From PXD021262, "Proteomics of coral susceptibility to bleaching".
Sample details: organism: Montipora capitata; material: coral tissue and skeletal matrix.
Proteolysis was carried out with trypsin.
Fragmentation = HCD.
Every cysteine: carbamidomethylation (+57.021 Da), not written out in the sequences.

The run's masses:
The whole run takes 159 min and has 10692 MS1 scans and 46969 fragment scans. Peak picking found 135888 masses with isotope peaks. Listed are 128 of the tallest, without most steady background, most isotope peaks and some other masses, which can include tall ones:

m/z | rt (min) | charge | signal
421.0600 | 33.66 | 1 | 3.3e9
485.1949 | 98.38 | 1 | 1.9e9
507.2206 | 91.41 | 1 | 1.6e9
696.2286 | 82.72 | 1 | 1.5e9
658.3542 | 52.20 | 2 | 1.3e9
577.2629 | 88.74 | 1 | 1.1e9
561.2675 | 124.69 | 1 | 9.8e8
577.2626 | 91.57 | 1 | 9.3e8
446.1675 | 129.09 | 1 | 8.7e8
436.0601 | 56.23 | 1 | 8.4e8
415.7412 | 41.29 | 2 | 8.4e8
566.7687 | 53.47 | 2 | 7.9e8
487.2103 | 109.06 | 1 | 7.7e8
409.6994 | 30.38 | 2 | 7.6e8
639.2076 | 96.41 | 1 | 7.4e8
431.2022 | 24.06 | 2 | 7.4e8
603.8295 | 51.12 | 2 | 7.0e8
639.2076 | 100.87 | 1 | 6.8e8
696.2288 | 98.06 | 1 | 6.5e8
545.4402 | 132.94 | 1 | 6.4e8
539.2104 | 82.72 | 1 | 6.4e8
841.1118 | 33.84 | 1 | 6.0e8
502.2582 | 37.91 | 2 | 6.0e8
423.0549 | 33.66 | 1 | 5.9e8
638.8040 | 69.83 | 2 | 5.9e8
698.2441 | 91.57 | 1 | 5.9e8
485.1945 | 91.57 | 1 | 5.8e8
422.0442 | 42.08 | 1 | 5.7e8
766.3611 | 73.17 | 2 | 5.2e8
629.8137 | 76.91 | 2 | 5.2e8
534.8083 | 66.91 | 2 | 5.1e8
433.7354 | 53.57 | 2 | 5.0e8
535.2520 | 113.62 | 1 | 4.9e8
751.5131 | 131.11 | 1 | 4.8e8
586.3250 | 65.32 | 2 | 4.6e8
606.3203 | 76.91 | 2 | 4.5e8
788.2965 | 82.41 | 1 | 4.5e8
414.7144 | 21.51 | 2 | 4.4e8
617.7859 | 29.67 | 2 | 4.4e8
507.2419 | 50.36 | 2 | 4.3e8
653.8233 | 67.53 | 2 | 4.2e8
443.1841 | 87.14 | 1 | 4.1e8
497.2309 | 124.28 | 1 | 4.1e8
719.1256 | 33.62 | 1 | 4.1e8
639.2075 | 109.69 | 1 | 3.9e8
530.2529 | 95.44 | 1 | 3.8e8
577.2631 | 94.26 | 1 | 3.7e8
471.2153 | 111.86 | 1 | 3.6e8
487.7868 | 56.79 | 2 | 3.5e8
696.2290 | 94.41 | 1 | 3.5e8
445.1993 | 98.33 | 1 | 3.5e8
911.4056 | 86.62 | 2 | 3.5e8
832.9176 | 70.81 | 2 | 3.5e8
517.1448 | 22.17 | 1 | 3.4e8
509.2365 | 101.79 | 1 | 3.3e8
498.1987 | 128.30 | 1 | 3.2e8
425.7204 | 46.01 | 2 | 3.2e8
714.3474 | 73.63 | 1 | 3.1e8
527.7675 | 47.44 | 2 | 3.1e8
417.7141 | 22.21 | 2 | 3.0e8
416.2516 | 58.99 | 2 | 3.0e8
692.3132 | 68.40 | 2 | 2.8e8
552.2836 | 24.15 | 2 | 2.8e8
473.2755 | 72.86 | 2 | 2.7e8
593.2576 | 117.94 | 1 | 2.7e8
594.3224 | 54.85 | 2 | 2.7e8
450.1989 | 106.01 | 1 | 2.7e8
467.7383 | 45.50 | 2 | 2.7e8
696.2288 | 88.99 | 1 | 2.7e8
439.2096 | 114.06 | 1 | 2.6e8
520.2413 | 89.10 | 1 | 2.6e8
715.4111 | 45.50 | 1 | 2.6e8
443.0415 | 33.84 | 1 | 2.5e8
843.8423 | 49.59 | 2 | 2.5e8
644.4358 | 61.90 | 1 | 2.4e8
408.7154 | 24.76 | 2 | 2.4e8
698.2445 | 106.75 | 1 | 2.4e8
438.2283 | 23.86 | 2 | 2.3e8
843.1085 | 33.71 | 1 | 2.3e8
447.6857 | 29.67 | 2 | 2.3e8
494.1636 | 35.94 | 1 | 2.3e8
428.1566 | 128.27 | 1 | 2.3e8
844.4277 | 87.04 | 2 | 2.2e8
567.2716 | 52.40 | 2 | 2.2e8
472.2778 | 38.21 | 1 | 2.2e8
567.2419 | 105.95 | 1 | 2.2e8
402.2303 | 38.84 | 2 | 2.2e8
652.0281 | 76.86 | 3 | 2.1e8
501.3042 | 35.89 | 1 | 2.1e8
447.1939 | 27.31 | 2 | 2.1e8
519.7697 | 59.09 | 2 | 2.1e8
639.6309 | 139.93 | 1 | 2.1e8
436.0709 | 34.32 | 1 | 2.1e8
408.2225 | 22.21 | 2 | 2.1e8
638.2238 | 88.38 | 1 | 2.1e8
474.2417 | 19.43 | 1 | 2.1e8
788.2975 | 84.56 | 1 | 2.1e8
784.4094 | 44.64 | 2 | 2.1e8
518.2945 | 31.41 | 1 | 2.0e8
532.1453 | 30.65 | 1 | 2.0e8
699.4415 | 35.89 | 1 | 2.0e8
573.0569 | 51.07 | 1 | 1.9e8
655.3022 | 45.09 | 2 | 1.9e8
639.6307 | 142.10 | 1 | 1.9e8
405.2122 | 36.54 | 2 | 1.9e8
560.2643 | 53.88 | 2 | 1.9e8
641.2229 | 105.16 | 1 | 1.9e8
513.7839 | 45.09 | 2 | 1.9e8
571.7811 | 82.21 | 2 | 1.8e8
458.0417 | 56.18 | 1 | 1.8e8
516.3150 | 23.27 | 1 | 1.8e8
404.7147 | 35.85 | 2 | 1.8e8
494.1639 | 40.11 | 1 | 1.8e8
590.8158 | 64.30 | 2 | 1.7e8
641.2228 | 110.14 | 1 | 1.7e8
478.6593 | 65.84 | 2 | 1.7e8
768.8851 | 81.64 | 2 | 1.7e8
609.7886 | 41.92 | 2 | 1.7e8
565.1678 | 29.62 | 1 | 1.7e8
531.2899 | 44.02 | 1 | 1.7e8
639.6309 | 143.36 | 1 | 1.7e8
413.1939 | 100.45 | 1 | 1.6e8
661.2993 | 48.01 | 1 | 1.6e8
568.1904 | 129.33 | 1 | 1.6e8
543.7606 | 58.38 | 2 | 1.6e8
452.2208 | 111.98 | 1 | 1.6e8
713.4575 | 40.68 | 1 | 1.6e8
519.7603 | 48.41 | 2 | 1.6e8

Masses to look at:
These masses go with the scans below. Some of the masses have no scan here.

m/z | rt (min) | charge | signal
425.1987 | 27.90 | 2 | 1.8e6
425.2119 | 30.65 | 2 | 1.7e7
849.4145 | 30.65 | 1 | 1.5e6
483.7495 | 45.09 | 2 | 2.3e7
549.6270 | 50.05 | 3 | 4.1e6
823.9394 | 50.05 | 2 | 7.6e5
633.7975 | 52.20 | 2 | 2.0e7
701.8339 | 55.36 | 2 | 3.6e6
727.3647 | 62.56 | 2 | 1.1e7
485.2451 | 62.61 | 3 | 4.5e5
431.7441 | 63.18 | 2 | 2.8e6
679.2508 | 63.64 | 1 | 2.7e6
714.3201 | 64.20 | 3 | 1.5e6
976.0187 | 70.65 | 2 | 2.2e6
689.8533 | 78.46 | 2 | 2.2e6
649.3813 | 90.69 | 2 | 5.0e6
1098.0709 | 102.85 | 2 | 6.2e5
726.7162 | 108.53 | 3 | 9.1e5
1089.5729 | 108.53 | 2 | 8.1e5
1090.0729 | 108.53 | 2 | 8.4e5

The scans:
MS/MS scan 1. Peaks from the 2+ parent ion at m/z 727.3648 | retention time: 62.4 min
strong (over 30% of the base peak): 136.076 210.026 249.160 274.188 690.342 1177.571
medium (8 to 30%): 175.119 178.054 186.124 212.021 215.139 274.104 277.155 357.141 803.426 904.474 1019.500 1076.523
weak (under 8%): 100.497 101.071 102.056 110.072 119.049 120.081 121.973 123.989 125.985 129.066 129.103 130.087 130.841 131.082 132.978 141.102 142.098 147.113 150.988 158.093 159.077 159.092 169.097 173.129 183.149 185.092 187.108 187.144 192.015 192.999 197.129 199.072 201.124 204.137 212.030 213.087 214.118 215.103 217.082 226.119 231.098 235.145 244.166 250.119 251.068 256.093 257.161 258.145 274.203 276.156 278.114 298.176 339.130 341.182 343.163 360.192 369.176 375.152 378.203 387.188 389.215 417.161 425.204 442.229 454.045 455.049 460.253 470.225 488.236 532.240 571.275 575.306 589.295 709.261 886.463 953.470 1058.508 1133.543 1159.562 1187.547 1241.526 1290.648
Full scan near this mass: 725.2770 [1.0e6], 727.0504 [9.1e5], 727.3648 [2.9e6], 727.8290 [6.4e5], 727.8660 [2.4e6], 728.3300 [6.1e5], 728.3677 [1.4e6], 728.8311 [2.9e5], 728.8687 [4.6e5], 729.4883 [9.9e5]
Top candidate: YLTGDTITEADVR (99%)
Peak annotations: 175.119 = y1, 274.188 = y2, 389.215 = y3, 460.253 = y4, 589.295 = y5, 690.342 = y6, 803.426 = y7, 904.474 = y8, 1019.500 = y9, 1076.523 = y10, 1177.571 = y11, 1290.648 = y12, 277.155 = b2, 378.203 = b3, 158.093 = y1-NH3, 257.161 = y2-NH3, 886.463 = y8-H2O, 1058.508 = y10-H2O, 1159.562 = y11-H2O, 360.192 = b3-H2O, 532.240 = b5-H2O, 249.160 = a2, 131.082 = int. TG-CO, 159.077 = int. TG, 187.108 = int. DV-CO, 187.144 = int. LT-CO, 197.129 = int. LT-H2O, 199.072 = int. DT-H2O, 213.087 = int. TE-H2O, 215.103 = int. DV, 215.139 = int. LT, 217.082 = int. DT, 231.098 = int. TE, 256.093 = int. TGD-H2O, 274.104 = int. TGD, 375.152 = int. TGDT, 387.188 = int. LTGD, 417.161 = int. TEAD, 102.056 = imm. E, 136.076 = imm. Y

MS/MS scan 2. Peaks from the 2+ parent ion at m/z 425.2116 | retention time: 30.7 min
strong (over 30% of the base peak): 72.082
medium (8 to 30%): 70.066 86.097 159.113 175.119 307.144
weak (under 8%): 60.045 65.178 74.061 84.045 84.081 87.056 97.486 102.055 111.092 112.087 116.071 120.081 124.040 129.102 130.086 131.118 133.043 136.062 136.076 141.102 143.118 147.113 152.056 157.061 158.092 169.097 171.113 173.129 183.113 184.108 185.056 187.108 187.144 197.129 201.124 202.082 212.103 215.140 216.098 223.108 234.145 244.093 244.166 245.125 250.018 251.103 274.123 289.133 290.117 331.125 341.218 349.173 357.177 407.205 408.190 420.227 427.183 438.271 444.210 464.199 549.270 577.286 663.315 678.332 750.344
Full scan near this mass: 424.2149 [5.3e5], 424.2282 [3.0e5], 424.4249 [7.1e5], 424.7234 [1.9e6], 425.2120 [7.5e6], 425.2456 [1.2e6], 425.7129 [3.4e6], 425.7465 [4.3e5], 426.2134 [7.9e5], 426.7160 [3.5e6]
Top candidate: VSNELCK (99%)
Peak annotations: 147.113 = y1, 307.144 = y2, 420.227 = y3, 549.270 = y4, 663.315 = y5, 750.344 = y6, 187.108 = b2, 129.102 = y1-H2O, 130.086 = y1-NH3, 289.133 = y2-H2O, 290.117 = y2-NH3, 169.097 = b2-H2O, 159.113 = a2, 202.082 = int. SN, 216.098 = int. NE-CO, 244.093 = int. NE, 274.123 = int. LC, 331.125 = int. SNE, 357.177 = int. NEL, 444.210 = int. SNEL, 60.045 = imm. S, 72.082 = imm. V, 84.045 = imm. E-H2O, 84.081 = imm. K-NH3, 86.097 = imm. L/I, 87.056 = imm. N, 102.055 = imm. E, 133.043 = imm. C(cam)

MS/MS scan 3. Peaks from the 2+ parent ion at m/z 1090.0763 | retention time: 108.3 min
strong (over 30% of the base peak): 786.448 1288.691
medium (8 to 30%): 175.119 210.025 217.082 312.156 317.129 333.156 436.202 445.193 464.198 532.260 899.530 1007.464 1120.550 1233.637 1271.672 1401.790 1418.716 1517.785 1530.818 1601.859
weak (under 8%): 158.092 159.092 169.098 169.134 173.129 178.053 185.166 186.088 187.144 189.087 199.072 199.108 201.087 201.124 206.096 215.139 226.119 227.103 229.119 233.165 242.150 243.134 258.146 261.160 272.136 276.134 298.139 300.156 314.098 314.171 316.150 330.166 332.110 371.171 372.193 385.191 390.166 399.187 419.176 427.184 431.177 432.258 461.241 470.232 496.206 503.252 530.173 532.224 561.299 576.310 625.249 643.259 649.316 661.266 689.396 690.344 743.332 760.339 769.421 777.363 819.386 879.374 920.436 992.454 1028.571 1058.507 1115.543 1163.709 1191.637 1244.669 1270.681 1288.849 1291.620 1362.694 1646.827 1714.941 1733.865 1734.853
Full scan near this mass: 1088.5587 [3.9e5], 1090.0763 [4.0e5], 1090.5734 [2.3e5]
Top candidate: MGQFIAELPYEIPLSTVNR isolated at M+1 (99%)
Peak annotations: 175.119 = y1, 576.310 = y5, 689.396 = y6, 786.448 = y7, 899.530 = y8, 1028.571 = y9, 1191.637 = y10, 1288.691 = y11, 1530.818 = y13, 1601.859 = y14, 1714.941 = y15, 317.129 = b3, 464.198 = b4, 777.363 = b7, 158.092 = y1-NH3, 272.136 = y2-NH3, 769.421 = y7-NH3, 1270.681 = y11-H2O, 1271.672 = y11-NH3, 760.339 = b7-NH3, 436.202 = a4, 173.129 = int. LS-CO, 186.088 = int. GQ, 189.087 = int. ST, 201.087 = int. AE, 201.124 = int. LS, 215.139 = int. EL-CO, 233.165 = int. FI-CO, 243.134 = int. EL, 261.160 = int. FI, 276.134 = int. QF, 314.171 = int. IAE, 333.156 = int. GQF, 390.166 = int. PYE, 461.241 = int. FIAE, 503.252 = int. ELPY

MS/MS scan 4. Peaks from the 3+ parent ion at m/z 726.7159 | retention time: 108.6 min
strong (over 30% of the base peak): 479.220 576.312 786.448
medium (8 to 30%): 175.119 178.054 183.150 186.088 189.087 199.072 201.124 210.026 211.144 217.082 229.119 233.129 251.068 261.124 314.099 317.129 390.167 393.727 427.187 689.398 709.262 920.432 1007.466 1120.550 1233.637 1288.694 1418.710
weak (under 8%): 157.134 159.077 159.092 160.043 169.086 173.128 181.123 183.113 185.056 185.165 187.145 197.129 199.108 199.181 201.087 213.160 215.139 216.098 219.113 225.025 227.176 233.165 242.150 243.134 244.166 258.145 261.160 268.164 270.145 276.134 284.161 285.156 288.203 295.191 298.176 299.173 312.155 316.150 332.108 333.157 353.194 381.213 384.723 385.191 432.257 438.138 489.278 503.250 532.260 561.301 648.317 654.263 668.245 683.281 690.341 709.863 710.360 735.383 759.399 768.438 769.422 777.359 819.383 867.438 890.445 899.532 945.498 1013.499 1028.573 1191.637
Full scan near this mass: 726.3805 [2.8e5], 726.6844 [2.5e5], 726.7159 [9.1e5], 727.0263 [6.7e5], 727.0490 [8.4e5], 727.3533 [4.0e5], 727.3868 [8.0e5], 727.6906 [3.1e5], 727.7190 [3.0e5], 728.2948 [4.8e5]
Top candidate: MGQFIAELPYEIPLSTVNR (99%)
Peak annotations: 175.119 = y1, 489.278 = y4, 576.312 = y5, 689.398 = y6, 786.448 = y7, 393.727 = y7 2+, 899.532 = y8, 1028.573 = y9, 1191.637 = y10, 1288.694 = y11, 317.129 = b3, 648.317 = b6, 777.359 = b7, 890.445 = b8, 768.438 = y7-H2O, 769.422 = y7-NH3, 384.723 = y7-H2O 2+, 298.176 = int. PLS, 333.157 = int. GQF, 390.167 = int. PYE, 503.250 = int. ELPY

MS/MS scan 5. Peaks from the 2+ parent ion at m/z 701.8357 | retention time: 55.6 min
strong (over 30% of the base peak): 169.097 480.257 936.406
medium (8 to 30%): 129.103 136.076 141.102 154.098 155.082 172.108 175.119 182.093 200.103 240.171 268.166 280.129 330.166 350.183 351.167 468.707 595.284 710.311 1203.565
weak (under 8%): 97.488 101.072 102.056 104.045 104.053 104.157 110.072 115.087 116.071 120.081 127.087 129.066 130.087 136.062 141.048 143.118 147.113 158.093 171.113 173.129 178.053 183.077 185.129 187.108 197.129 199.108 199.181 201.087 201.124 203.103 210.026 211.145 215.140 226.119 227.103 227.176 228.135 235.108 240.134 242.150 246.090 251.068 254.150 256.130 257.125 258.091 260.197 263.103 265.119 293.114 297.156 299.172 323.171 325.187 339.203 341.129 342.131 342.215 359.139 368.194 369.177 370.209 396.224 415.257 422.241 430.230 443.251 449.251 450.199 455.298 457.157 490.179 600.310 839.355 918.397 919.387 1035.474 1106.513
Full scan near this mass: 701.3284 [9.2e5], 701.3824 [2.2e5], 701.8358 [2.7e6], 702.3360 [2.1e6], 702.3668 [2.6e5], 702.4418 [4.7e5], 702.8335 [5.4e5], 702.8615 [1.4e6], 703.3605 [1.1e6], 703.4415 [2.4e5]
Top candidate: QAPAVPEDDGFTR (99%)
Peak annotations: 175.119 = y1, 480.257 = y4, 595.284 = y5, 710.311 = y6, 839.355 = y7, 936.406 = y8, 468.707 = y8 2+, 1035.474 = y9, 1106.513 = y10, 1203.565 = y11, 200.103 = b2, 297.156 = b3, 368.194 = b4, 158.093 = y1-NH3, 918.397 = y8-H2O, 919.387 = y8-NH3, 182.093 = b2-H2O, 183.077 = b2-NH3, 280.129 = b3-NH3, 350.183 = b4-H2O, 351.167 = b4-NH3, 449.251 = b5-H2O, 101.072 = a1, 172.108 = a2, 141.102 = int. AP-CO, 143.118 = int. AV-CO, 169.097 = int. AP, 171.113 = int. AV, 197.129 = int. VP, 199.108 = int. PE-CO, 227.103 = int. PE, 240.134 = int. APA, 268.166 = int. PAV, 339.203 = int. APAV, 342.131 = int. PED, 457.157 = int. PEDD, 102.056 = imm. E, 120.081 = imm. F

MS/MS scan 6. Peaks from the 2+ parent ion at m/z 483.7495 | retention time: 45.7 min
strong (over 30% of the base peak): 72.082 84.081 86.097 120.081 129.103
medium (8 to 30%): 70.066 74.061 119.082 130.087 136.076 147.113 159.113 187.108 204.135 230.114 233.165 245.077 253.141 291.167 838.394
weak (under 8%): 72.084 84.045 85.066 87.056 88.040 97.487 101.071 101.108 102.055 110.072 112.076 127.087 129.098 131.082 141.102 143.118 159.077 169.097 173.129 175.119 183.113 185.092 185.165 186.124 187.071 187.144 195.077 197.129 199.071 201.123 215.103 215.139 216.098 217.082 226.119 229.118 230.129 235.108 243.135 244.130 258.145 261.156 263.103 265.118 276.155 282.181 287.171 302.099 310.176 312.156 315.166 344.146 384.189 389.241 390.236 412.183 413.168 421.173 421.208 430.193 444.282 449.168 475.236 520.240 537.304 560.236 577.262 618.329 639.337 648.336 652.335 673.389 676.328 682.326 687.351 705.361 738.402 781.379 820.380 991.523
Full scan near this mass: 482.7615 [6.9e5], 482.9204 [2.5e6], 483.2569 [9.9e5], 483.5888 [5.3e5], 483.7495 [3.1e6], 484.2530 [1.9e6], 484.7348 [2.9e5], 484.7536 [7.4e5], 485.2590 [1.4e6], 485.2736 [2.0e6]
Top candidate: KGEDFVSGK (99%)
Peak annotations: 147.113 = y1, 204.135 = y2, 291.167 = y3, 390.236 = y4, 537.304 = y5, 652.335 = y6, 781.379 = y7, 838.394 = y8, 186.124 = b2, 315.166 = b3, 430.193 = b4, 577.262 = b5, 676.328 = b6, 820.380 = b8, 129.103 = y1-H2O, 130.087 = y1-NH3, 187.108 = y2-NH3, 169.097 = b2-NH3, 412.183 = b4-H2O, 413.168 = b4-NH3, 560.236 = b5-NH3, 101.108 = a1, 287.171 = a3, 648.336 = a6, 475.236 = prec-NH3 2+, 226.119 = int. VSG-H2O, 244.130 = int. VSG, 302.099 = int. GED, 449.168 = int. GEDF, 72.082 = imm. V, 84.045 = imm. E-H2O, 84.081 = imm. K-NH3, 88.040 = imm. D, 102.055 = imm. E, 120.081 = imm. F

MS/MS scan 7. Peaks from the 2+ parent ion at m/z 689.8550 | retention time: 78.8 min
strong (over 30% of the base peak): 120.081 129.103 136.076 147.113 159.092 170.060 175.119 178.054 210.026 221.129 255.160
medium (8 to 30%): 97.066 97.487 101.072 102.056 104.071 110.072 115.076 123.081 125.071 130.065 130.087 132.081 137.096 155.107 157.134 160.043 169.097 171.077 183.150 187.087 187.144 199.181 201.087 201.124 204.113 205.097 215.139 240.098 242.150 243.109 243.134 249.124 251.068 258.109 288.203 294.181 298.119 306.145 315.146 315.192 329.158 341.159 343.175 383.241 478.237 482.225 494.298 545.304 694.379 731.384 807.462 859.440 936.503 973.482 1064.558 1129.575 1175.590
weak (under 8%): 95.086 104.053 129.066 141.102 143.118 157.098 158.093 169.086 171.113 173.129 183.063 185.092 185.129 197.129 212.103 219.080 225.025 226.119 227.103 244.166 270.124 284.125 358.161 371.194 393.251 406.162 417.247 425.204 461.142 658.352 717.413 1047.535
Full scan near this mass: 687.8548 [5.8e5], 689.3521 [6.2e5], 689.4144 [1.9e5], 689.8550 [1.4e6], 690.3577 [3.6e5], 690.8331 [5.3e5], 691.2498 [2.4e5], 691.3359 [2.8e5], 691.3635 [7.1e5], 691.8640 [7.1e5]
Top candidate: WQQEIAETVFK (99%)
Peak annotations: 147.113 = y1, 294.181 = y2, 393.251 = y3, 494.298 = y4, 694.379 = y6, 807.462 = y7, 936.503 = y8, 1064.558 = y9, 315.146 = b2, 129.103 = y1-H2O, 130.087 = y1-NH3, 1047.535 = y9-NH3, 1175.590 = y10-NH3, 298.119 = b2-NH3, 371.194 = int. QEI, 101.072 = imm. Q, 102.056 = imm. E, 120.081 = imm. F, 159.092 = imm. W

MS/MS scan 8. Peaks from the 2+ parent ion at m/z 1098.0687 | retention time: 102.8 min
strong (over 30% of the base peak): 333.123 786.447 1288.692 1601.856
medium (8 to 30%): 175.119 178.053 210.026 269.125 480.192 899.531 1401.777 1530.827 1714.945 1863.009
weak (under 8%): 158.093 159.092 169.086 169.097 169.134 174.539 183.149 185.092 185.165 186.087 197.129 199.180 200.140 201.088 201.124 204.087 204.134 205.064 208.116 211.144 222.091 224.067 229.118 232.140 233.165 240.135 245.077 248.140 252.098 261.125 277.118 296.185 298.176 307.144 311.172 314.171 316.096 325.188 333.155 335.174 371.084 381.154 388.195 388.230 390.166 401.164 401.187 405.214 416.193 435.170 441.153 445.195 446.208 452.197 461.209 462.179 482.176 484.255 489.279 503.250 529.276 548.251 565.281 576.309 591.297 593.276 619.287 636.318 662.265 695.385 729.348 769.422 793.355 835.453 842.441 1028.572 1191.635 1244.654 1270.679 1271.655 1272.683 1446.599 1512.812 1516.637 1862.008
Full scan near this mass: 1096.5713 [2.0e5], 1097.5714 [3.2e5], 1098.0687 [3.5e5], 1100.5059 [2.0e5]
Top candidate: M(+15.99)GQFIAELPYEIPLSTVNR isolated at M+1 (99%)
Peak annotations: 175.119 = y1, 388.230 = y3, 489.279 = y4, 576.309 = y5, 786.447 = y7, 899.531 = y8, 1028.572 = y9, 1191.635 = y10, 1288.692 = y11, 1401.777 = y12, 1530.827 = y13, 1601.856 = y14, 1714.945 = y15, 1862.008 = y16, 205.064 = b2, 333.123 = b3, 480.192 = b4, 593.276 = b5, 793.355 = b7, 158.093 = y1-NH3, 769.422 = y7-NH3, 1270.679 = y11-H2O, 1271.655 = y11-NH3, 1512.812 = y13-H2O, 269.125 = b3-CH4SO, 316.096 = b3-NH3, 416.193 = b4-CH4SO, 462.179 = b4-H2O, 529.276 = b5-CH4SO, 842.441 = b8-CH4SO, 452.197 = a4, 565.281 = a5, 183.149 = int. LP-CO, 186.087 = int. GQ, 201.088 = int. AE, 201.124 = int. LS, 211.144 = int. LP, 261.125 = int. PY, 298.176 = int. PLS, 314.171 = int. IAE, 333.155 = int. GQF, 390.166 = int. PYE, 503.250 = int. ELPY, 1863.009 = y16 isotope

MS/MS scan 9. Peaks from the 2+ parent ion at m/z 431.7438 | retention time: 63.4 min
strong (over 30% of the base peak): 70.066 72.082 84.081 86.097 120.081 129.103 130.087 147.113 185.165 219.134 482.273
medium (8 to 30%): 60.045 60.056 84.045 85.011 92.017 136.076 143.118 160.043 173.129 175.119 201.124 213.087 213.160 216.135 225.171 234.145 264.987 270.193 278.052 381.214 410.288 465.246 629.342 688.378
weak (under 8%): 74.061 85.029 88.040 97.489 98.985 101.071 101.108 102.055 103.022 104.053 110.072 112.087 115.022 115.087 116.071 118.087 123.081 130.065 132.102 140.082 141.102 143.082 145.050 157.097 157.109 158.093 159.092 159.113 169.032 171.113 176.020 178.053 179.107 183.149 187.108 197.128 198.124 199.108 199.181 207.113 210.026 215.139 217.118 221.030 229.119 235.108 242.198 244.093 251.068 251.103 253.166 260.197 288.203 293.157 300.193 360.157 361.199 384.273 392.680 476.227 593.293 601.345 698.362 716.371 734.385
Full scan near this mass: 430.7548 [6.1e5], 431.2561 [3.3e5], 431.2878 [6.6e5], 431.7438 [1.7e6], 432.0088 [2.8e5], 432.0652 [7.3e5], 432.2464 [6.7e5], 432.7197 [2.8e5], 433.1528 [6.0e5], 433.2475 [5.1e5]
Top candidate: RLPDFSK (90%)
Peak annotations: 147.113 = y1, 234.145 = y2, 381.214 = y3, 593.293 = y5, 270.193 = b2, 482.273 = b4, 629.342 = b5, 716.371 = b6, 129.103 = y1-H2O, 130.087 = y1-NH3, 216.135 = y2-H2O, 217.118 = y2-NH3, 253.166 = b2-NH3, 465.246 = b4-NH3, 698.362 = b6-H2O, 242.198 = a2, 601.345 = a5, 688.378 = a6, 207.113 = int. FS-CO, 213.087 = int. PD, 235.108 = int. FS, 360.157 = int. PDF, 60.045 = imm. S, 70.066 = imm. P, 84.081 = imm. K-NH3, 86.097 = imm. L/I, 88.040 = imm. D, 101.108 = imm. K, 112.087 = imm. R-NH3, 120.081 = imm. F

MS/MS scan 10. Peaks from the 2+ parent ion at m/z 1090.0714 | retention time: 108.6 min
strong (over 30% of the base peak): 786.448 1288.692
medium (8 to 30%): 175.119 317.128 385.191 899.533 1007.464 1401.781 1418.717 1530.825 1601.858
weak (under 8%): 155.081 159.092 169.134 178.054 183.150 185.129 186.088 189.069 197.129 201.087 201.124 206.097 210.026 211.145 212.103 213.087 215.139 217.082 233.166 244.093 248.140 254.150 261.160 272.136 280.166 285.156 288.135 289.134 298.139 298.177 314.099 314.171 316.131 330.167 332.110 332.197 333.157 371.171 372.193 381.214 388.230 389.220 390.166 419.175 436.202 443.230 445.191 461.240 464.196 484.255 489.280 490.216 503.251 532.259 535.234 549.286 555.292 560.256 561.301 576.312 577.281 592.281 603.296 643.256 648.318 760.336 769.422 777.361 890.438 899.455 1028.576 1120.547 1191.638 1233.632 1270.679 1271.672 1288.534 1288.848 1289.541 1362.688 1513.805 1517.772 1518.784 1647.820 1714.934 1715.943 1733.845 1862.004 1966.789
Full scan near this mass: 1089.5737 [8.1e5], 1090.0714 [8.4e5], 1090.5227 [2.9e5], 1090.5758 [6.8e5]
Top candidate: MGQFIAELPYEIPLSTVNR isolated at M+1 (99%)
Peak annotations: 175.119 = y1, 388.230 = y3, 489.280 = y4, 576.312 = y5, 786.448 = y7, 899.533 = y8, 1028.576 = y9, 1191.638 = y10, 1288.692 = y11, 1401.781 = y12, 1530.825 = y13, 1601.858 = y14, 1714.934 = y15, 1862.004 = y16, 189.069 = b2, 317.128 = b3, 464.196 = b4, 577.281 = b5, 648.318 = b6, 777.361 = b7, 890.438 = b8, 272.136 = y2-NH3, 769.422 = y7-NH3, 1270.679 = y11-H2O, 1271.672 = y11-NH3, 1513.805 = y13-NH3, 560.256 = b5-NH3, 760.336 = b7-NH3, 289.134 = a3, 436.202 = a4, 549.286 = a5, 183.150 = int. LP-CO, 185.129 = int. IA, 186.088 = int. GQ, 201.087 = int. AE, 201.124 = int. LS, 211.145 = int. LP, 233.166 = int. FI-CO, 261.160 = int. FI, 280.166 = int. PLS-H2O, 298.177 = int. PLS, 314.171 = int. IAE, 332.197 = int. FIA, 333.157 = int. GQF, 389.220 = int. QFI, 390.166 = int. PYE, 461.240 = int. FIAE, 503.251 = int. ELPY, 1715.943 = y15 isotope

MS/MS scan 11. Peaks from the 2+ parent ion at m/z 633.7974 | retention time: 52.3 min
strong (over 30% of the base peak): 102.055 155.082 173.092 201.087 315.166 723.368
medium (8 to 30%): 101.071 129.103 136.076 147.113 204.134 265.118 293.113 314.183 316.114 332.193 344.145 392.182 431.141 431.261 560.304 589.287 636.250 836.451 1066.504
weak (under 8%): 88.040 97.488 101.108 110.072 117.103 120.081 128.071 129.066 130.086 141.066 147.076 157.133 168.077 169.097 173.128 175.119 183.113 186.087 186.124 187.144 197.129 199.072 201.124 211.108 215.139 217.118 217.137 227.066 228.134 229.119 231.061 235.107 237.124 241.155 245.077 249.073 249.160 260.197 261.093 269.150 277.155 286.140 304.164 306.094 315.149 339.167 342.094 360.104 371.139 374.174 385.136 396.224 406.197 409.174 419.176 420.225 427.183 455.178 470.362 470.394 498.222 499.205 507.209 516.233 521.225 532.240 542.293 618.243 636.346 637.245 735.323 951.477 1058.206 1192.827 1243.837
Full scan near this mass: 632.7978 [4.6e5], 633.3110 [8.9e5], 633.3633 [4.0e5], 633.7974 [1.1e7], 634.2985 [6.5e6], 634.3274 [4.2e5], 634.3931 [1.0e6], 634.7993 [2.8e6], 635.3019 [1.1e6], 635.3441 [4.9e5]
Top candidate: AEDDLYN(+0.98)VQAK (70%) or AEDDLYNVQ(+0.98)AK (25%)
Same sequence; the site is what is uncertain.
Peak annotations under the best match: 147.113 = y1, 560.304 = y5, 723.368 = y6, 836.451 = y7, 951.477 = y8, 1066.504 = y9, 201.087 = b2, 316.114 = b3, 431.141 = b4, 129.103 = y1-H2O, 130.086 = y1-NH3, 201.124 = y2-NH3, 173.092 = a2, 342.094 = int. EDD-H2O, 344.145 = int. DDL, 360.104 = int. EDD, 392.182 = int. DLY, 507.209 = int. DDLY, 88.040 = imm. D, 101.071 = imm. Q, 101.108 = imm. K, 102.055 = imm. E, 136.076 = imm. Y

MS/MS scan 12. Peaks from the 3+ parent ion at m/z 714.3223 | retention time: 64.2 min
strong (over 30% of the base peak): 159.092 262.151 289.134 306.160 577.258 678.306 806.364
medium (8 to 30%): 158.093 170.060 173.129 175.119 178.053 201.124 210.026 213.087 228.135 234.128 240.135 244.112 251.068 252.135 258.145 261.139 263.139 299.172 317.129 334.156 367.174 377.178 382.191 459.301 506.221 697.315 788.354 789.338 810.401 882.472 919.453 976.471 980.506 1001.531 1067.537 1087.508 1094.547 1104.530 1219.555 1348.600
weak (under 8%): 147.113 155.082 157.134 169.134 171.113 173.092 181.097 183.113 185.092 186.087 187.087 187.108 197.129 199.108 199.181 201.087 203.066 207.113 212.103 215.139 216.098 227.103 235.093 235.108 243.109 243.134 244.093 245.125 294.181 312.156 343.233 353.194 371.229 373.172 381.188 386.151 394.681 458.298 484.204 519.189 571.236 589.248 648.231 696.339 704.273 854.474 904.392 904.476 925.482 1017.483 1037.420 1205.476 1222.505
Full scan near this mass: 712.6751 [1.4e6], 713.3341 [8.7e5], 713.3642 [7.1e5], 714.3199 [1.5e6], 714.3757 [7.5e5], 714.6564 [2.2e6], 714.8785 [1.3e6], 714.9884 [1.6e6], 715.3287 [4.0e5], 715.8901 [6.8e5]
Top candidate: WFSDEKEDQGIQTAEDSR (99%)
Peak annotations: 175.119 = y1, 262.151 = y2, 377.178 = y3, 506.221 = y4, 577.258 = y5, 289.134 = y5 2+, 678.306 = y6, 806.364 = y7, 919.453 = y8, 976.471 = y9, 1104.530 = y10, 1219.555 = y11, 1348.600 = y12, 334.156 = b2, 1037.420 = b8, 1222.505 = b10, 158.093 = y1-NH3, 245.125 = y2-NH3, 788.354 = y7-H2O, 789.338 = y7-NH3, 394.681 = y7-H2O 2+, 1087.508 = y10-NH3, 1205.476 = b10-NH3, 306.160 = a2, 155.082 = int. TA-H2O, 171.113 = int. GI, 173.092 = int. TA, 186.087 = int. QG, 201.087 = int. AE, 203.066 = int. SD, 207.113 = int. FS-CO, 216.098 = int. DQ-CO, 235.108 = int. FS, 240.135 = int. EK-H2O, 244.093 = int. DQ, 258.145 = int. EK, 299.172 = int. QGI, 373.172 = int. DEK, 159.092 = imm. W

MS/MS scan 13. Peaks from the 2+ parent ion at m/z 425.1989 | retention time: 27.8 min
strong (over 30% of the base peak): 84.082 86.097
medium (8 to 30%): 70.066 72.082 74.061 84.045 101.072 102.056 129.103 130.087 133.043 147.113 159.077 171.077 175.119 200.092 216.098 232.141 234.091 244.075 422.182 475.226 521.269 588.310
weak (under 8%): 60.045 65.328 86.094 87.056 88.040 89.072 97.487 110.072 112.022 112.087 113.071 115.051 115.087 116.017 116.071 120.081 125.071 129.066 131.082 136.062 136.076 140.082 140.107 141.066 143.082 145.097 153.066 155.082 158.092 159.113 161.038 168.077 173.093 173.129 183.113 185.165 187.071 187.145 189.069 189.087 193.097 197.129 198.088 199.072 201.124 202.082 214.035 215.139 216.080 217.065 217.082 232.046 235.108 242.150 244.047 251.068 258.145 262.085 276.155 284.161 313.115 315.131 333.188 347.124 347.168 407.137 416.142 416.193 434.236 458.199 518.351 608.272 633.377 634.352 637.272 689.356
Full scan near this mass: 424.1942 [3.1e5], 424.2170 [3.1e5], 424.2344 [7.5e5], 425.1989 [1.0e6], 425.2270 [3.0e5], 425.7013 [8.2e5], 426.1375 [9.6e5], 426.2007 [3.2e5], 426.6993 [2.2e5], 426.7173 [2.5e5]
Top candidate: CTLQDGR (95%)
Peak annotations: 175.119 = y1, 232.141 = y2, 347.168 = y3, 475.226 = y4, 588.310 = y5, 689.356 = y6, 262.085 = b2, 158.092 = y1-NH3, 458.199 = y4-NH3, 244.075 = b2-H2O, 133.043 = a1, 234.091 = a2, 416.193 = prec-H2O 2+, 74.061 = imm. T, 84.045 = imm. Q-NH3, 86.097 = imm. L/I, 88.040 = imm. D, 101.072 = imm. Q, 112.087 = imm. R-NH3

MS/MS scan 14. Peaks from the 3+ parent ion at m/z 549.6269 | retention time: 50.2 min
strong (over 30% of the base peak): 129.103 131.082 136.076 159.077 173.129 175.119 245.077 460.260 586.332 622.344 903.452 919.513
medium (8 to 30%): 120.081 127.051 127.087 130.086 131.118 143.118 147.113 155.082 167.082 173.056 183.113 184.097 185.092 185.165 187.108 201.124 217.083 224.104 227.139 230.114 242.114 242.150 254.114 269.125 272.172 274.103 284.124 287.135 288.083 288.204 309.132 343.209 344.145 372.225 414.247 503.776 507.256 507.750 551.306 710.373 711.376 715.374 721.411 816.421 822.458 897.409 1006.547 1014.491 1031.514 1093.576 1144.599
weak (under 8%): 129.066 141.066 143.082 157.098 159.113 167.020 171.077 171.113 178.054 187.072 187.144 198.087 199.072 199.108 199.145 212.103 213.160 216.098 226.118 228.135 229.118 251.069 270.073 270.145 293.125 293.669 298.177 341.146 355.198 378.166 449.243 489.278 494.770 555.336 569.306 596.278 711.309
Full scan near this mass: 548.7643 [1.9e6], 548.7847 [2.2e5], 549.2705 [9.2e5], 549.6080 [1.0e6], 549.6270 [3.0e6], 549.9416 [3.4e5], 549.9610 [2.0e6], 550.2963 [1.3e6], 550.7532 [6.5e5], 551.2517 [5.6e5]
Top candidate: SAAGLGPSSPTVAHAAPR (99%)
Peak annotations: 175.119 = y1, 272.172 = y2, 343.209 = y3, 414.247 = y4, 551.306 = y5, 622.344 = y6, 721.411 = y7, 822.458 = y8, 919.513 = y9, 460.260 = y9 2+, 1006.547 = y10, 503.776 = y10 2+, 1093.576 = y11, 159.077 = b2, 230.114 = b3, 287.135 = b4, 494.770 = y10-H2O 2+, 141.066 = b2-H2O, 212.103 = b3-H2O, 269.125 = b4-H2O, 131.082 = a2, 224.104 = int. GPS-H2O, 228.135 = int. GLG, 242.114 = int. GPS, 242.150 = int. AGL, 298.177 = int. PTV, 355.198 = int. LGPS

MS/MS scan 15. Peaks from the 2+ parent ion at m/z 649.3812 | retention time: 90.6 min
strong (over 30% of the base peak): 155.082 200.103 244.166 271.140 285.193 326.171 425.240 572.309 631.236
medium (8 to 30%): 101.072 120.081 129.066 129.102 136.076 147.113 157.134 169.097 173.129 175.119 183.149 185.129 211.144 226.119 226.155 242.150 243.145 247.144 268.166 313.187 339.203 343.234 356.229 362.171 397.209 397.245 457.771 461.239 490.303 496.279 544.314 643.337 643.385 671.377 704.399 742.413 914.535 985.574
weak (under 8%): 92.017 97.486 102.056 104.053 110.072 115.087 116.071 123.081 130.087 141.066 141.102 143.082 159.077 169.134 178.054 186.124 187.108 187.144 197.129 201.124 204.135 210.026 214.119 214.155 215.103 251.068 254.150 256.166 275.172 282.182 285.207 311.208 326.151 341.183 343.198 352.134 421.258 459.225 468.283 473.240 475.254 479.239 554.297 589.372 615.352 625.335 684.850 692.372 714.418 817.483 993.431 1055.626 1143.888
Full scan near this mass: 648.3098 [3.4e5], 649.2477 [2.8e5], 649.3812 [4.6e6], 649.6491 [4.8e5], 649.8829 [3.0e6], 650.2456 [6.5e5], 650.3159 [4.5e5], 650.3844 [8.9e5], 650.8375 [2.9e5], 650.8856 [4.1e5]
Top candidate: AGAIAPIDVFVPK (99%)
Peak annotations: 147.113 = y1, 244.166 = y2, 343.234 = y3, 490.303 = y4, 589.372 = y5, 704.399 = y6, 817.483 = y7, 914.535 = y8, 457.771 = y8 2+, 985.574 = y9, 129.066 = b2, 200.103 = b3, 313.187 = b4, 129.102 = y1-H2O, 130.087 = y1-NH3, 226.155 = y2-H2O, 101.072 = a2, 285.193 = a4, 242.150 = int. GAI, 256.166 = int. AIA, 282.182 = int. IAP, 326.171 = int. PID, 362.171 = int. DVF, 397.209 = int. APID, 425.240 = int. PIDV, 461.239 = int. DVFV, 475.254 = int. IDVF, 572.309 = int. PIDVF, 671.377 = int. PIDVFV, 120.081 = imm. F

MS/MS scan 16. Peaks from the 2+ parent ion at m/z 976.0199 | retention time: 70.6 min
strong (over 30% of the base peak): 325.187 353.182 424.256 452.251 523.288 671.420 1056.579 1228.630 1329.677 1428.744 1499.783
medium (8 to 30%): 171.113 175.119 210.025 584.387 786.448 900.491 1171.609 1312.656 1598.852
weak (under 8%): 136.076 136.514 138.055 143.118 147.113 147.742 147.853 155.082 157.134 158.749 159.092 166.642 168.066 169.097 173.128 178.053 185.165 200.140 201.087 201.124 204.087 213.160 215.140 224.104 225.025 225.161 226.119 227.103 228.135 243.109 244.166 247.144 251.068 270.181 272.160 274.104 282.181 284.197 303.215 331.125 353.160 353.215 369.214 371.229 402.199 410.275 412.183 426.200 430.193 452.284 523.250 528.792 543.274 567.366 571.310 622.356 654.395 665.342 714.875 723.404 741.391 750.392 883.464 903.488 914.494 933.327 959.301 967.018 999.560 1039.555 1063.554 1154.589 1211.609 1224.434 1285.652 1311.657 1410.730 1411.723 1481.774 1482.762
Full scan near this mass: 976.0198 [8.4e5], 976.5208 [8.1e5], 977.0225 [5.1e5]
Top candidate: (-17.03)-QGAIVAVTGDGVNDSPALKR (99%)
Peak annotations: 175.119 = y1, 303.215 = y2, 584.387 = y5, 671.420 = y6, 786.448 = y7, 900.491 = y8, 999.560 = y9, 1056.579 = y10, 528.792 = y10 2+, 1171.609 = y11, 1228.630 = y12, 1329.677 = y13, 665.342 = y13 2+, 1428.744 = y14, 714.875 = y14 2+, 1499.783 = y15, 750.392 = y15 2+, 1598.852 = y16, 353.182 = b4, 452.251 = b5, 523.288 = b6, 622.356 = b7, 723.404 = b8, 567.366 = y5-NH3, 654.395 = y6-NH3, 883.464 = y8-NH3, 1039.555 = y10-NH3, 1154.589 = y11-NH3, 1211.609 = y12-NH3, 1311.657 = y13-H2O, 1312.656 = y13-NH3, 1410.730 = y14-H2O, 1411.723 = y14-NH3, 1481.774 = y15-H2O, 1482.762 = y15-NH3, 741.391 = y15-H2O 2+, 325.187 = a4, 424.256 = a5, 967.018 = prec-H2O 2+, 143.118 = int. VA-CO, 169.097 = int. PA, 171.113 = int. VA, 173.128 = int. VT-CO, 185.165 = int. IV-CO, 201.124 = int. VT, 213.160 = int. IV, 270.181 = int. VAV, 272.160 = int. AVT, 274.104 = int. TGD, 282.181 = int. PAL, 284.197 = int. AIV, 331.125 = int. TGDG, 369.214 = int. SPAL, 371.229 = int. VAVT, 410.275 = int. PALK

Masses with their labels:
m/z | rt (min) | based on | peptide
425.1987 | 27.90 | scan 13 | CTLQDGR
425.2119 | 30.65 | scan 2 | VSNELCK
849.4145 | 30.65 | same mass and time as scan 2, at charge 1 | VSNELCK
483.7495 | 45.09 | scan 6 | KGEDFVSGK
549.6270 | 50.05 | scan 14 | SAAGLGPSSPTVAHAAPR
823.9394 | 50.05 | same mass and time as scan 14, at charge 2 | SAAGLGPSSPTVAHAAPR
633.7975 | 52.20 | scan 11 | AEDDLYN(+0.98)VQAK (site uncertain)
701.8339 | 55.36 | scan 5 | QAPAVPEDDGFTR
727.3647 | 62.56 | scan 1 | YLTGDTITEADVR
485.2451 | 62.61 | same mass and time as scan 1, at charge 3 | YLTGDTITEADVR
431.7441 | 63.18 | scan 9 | RLPDFSK
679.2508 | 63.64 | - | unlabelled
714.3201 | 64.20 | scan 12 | WFSDEKEDQGIQTAEDSR
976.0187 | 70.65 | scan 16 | (-17.03)-QGAIVAVTGDGVNDSPALKR
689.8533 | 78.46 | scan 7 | WQQEIAETVFK
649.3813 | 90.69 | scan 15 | AGAIAPIDVFVPK
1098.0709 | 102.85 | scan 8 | M(+15.99)GQFIAELPYEIPLSTVNR isolated at M+1
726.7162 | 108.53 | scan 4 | MGQFIAELPYEIPLSTVNR
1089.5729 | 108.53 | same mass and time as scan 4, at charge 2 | MGQFIAELPYEIPLSTVNR
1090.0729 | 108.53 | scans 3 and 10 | MGQFIAELPYEIPLSTVNR isolated at M+1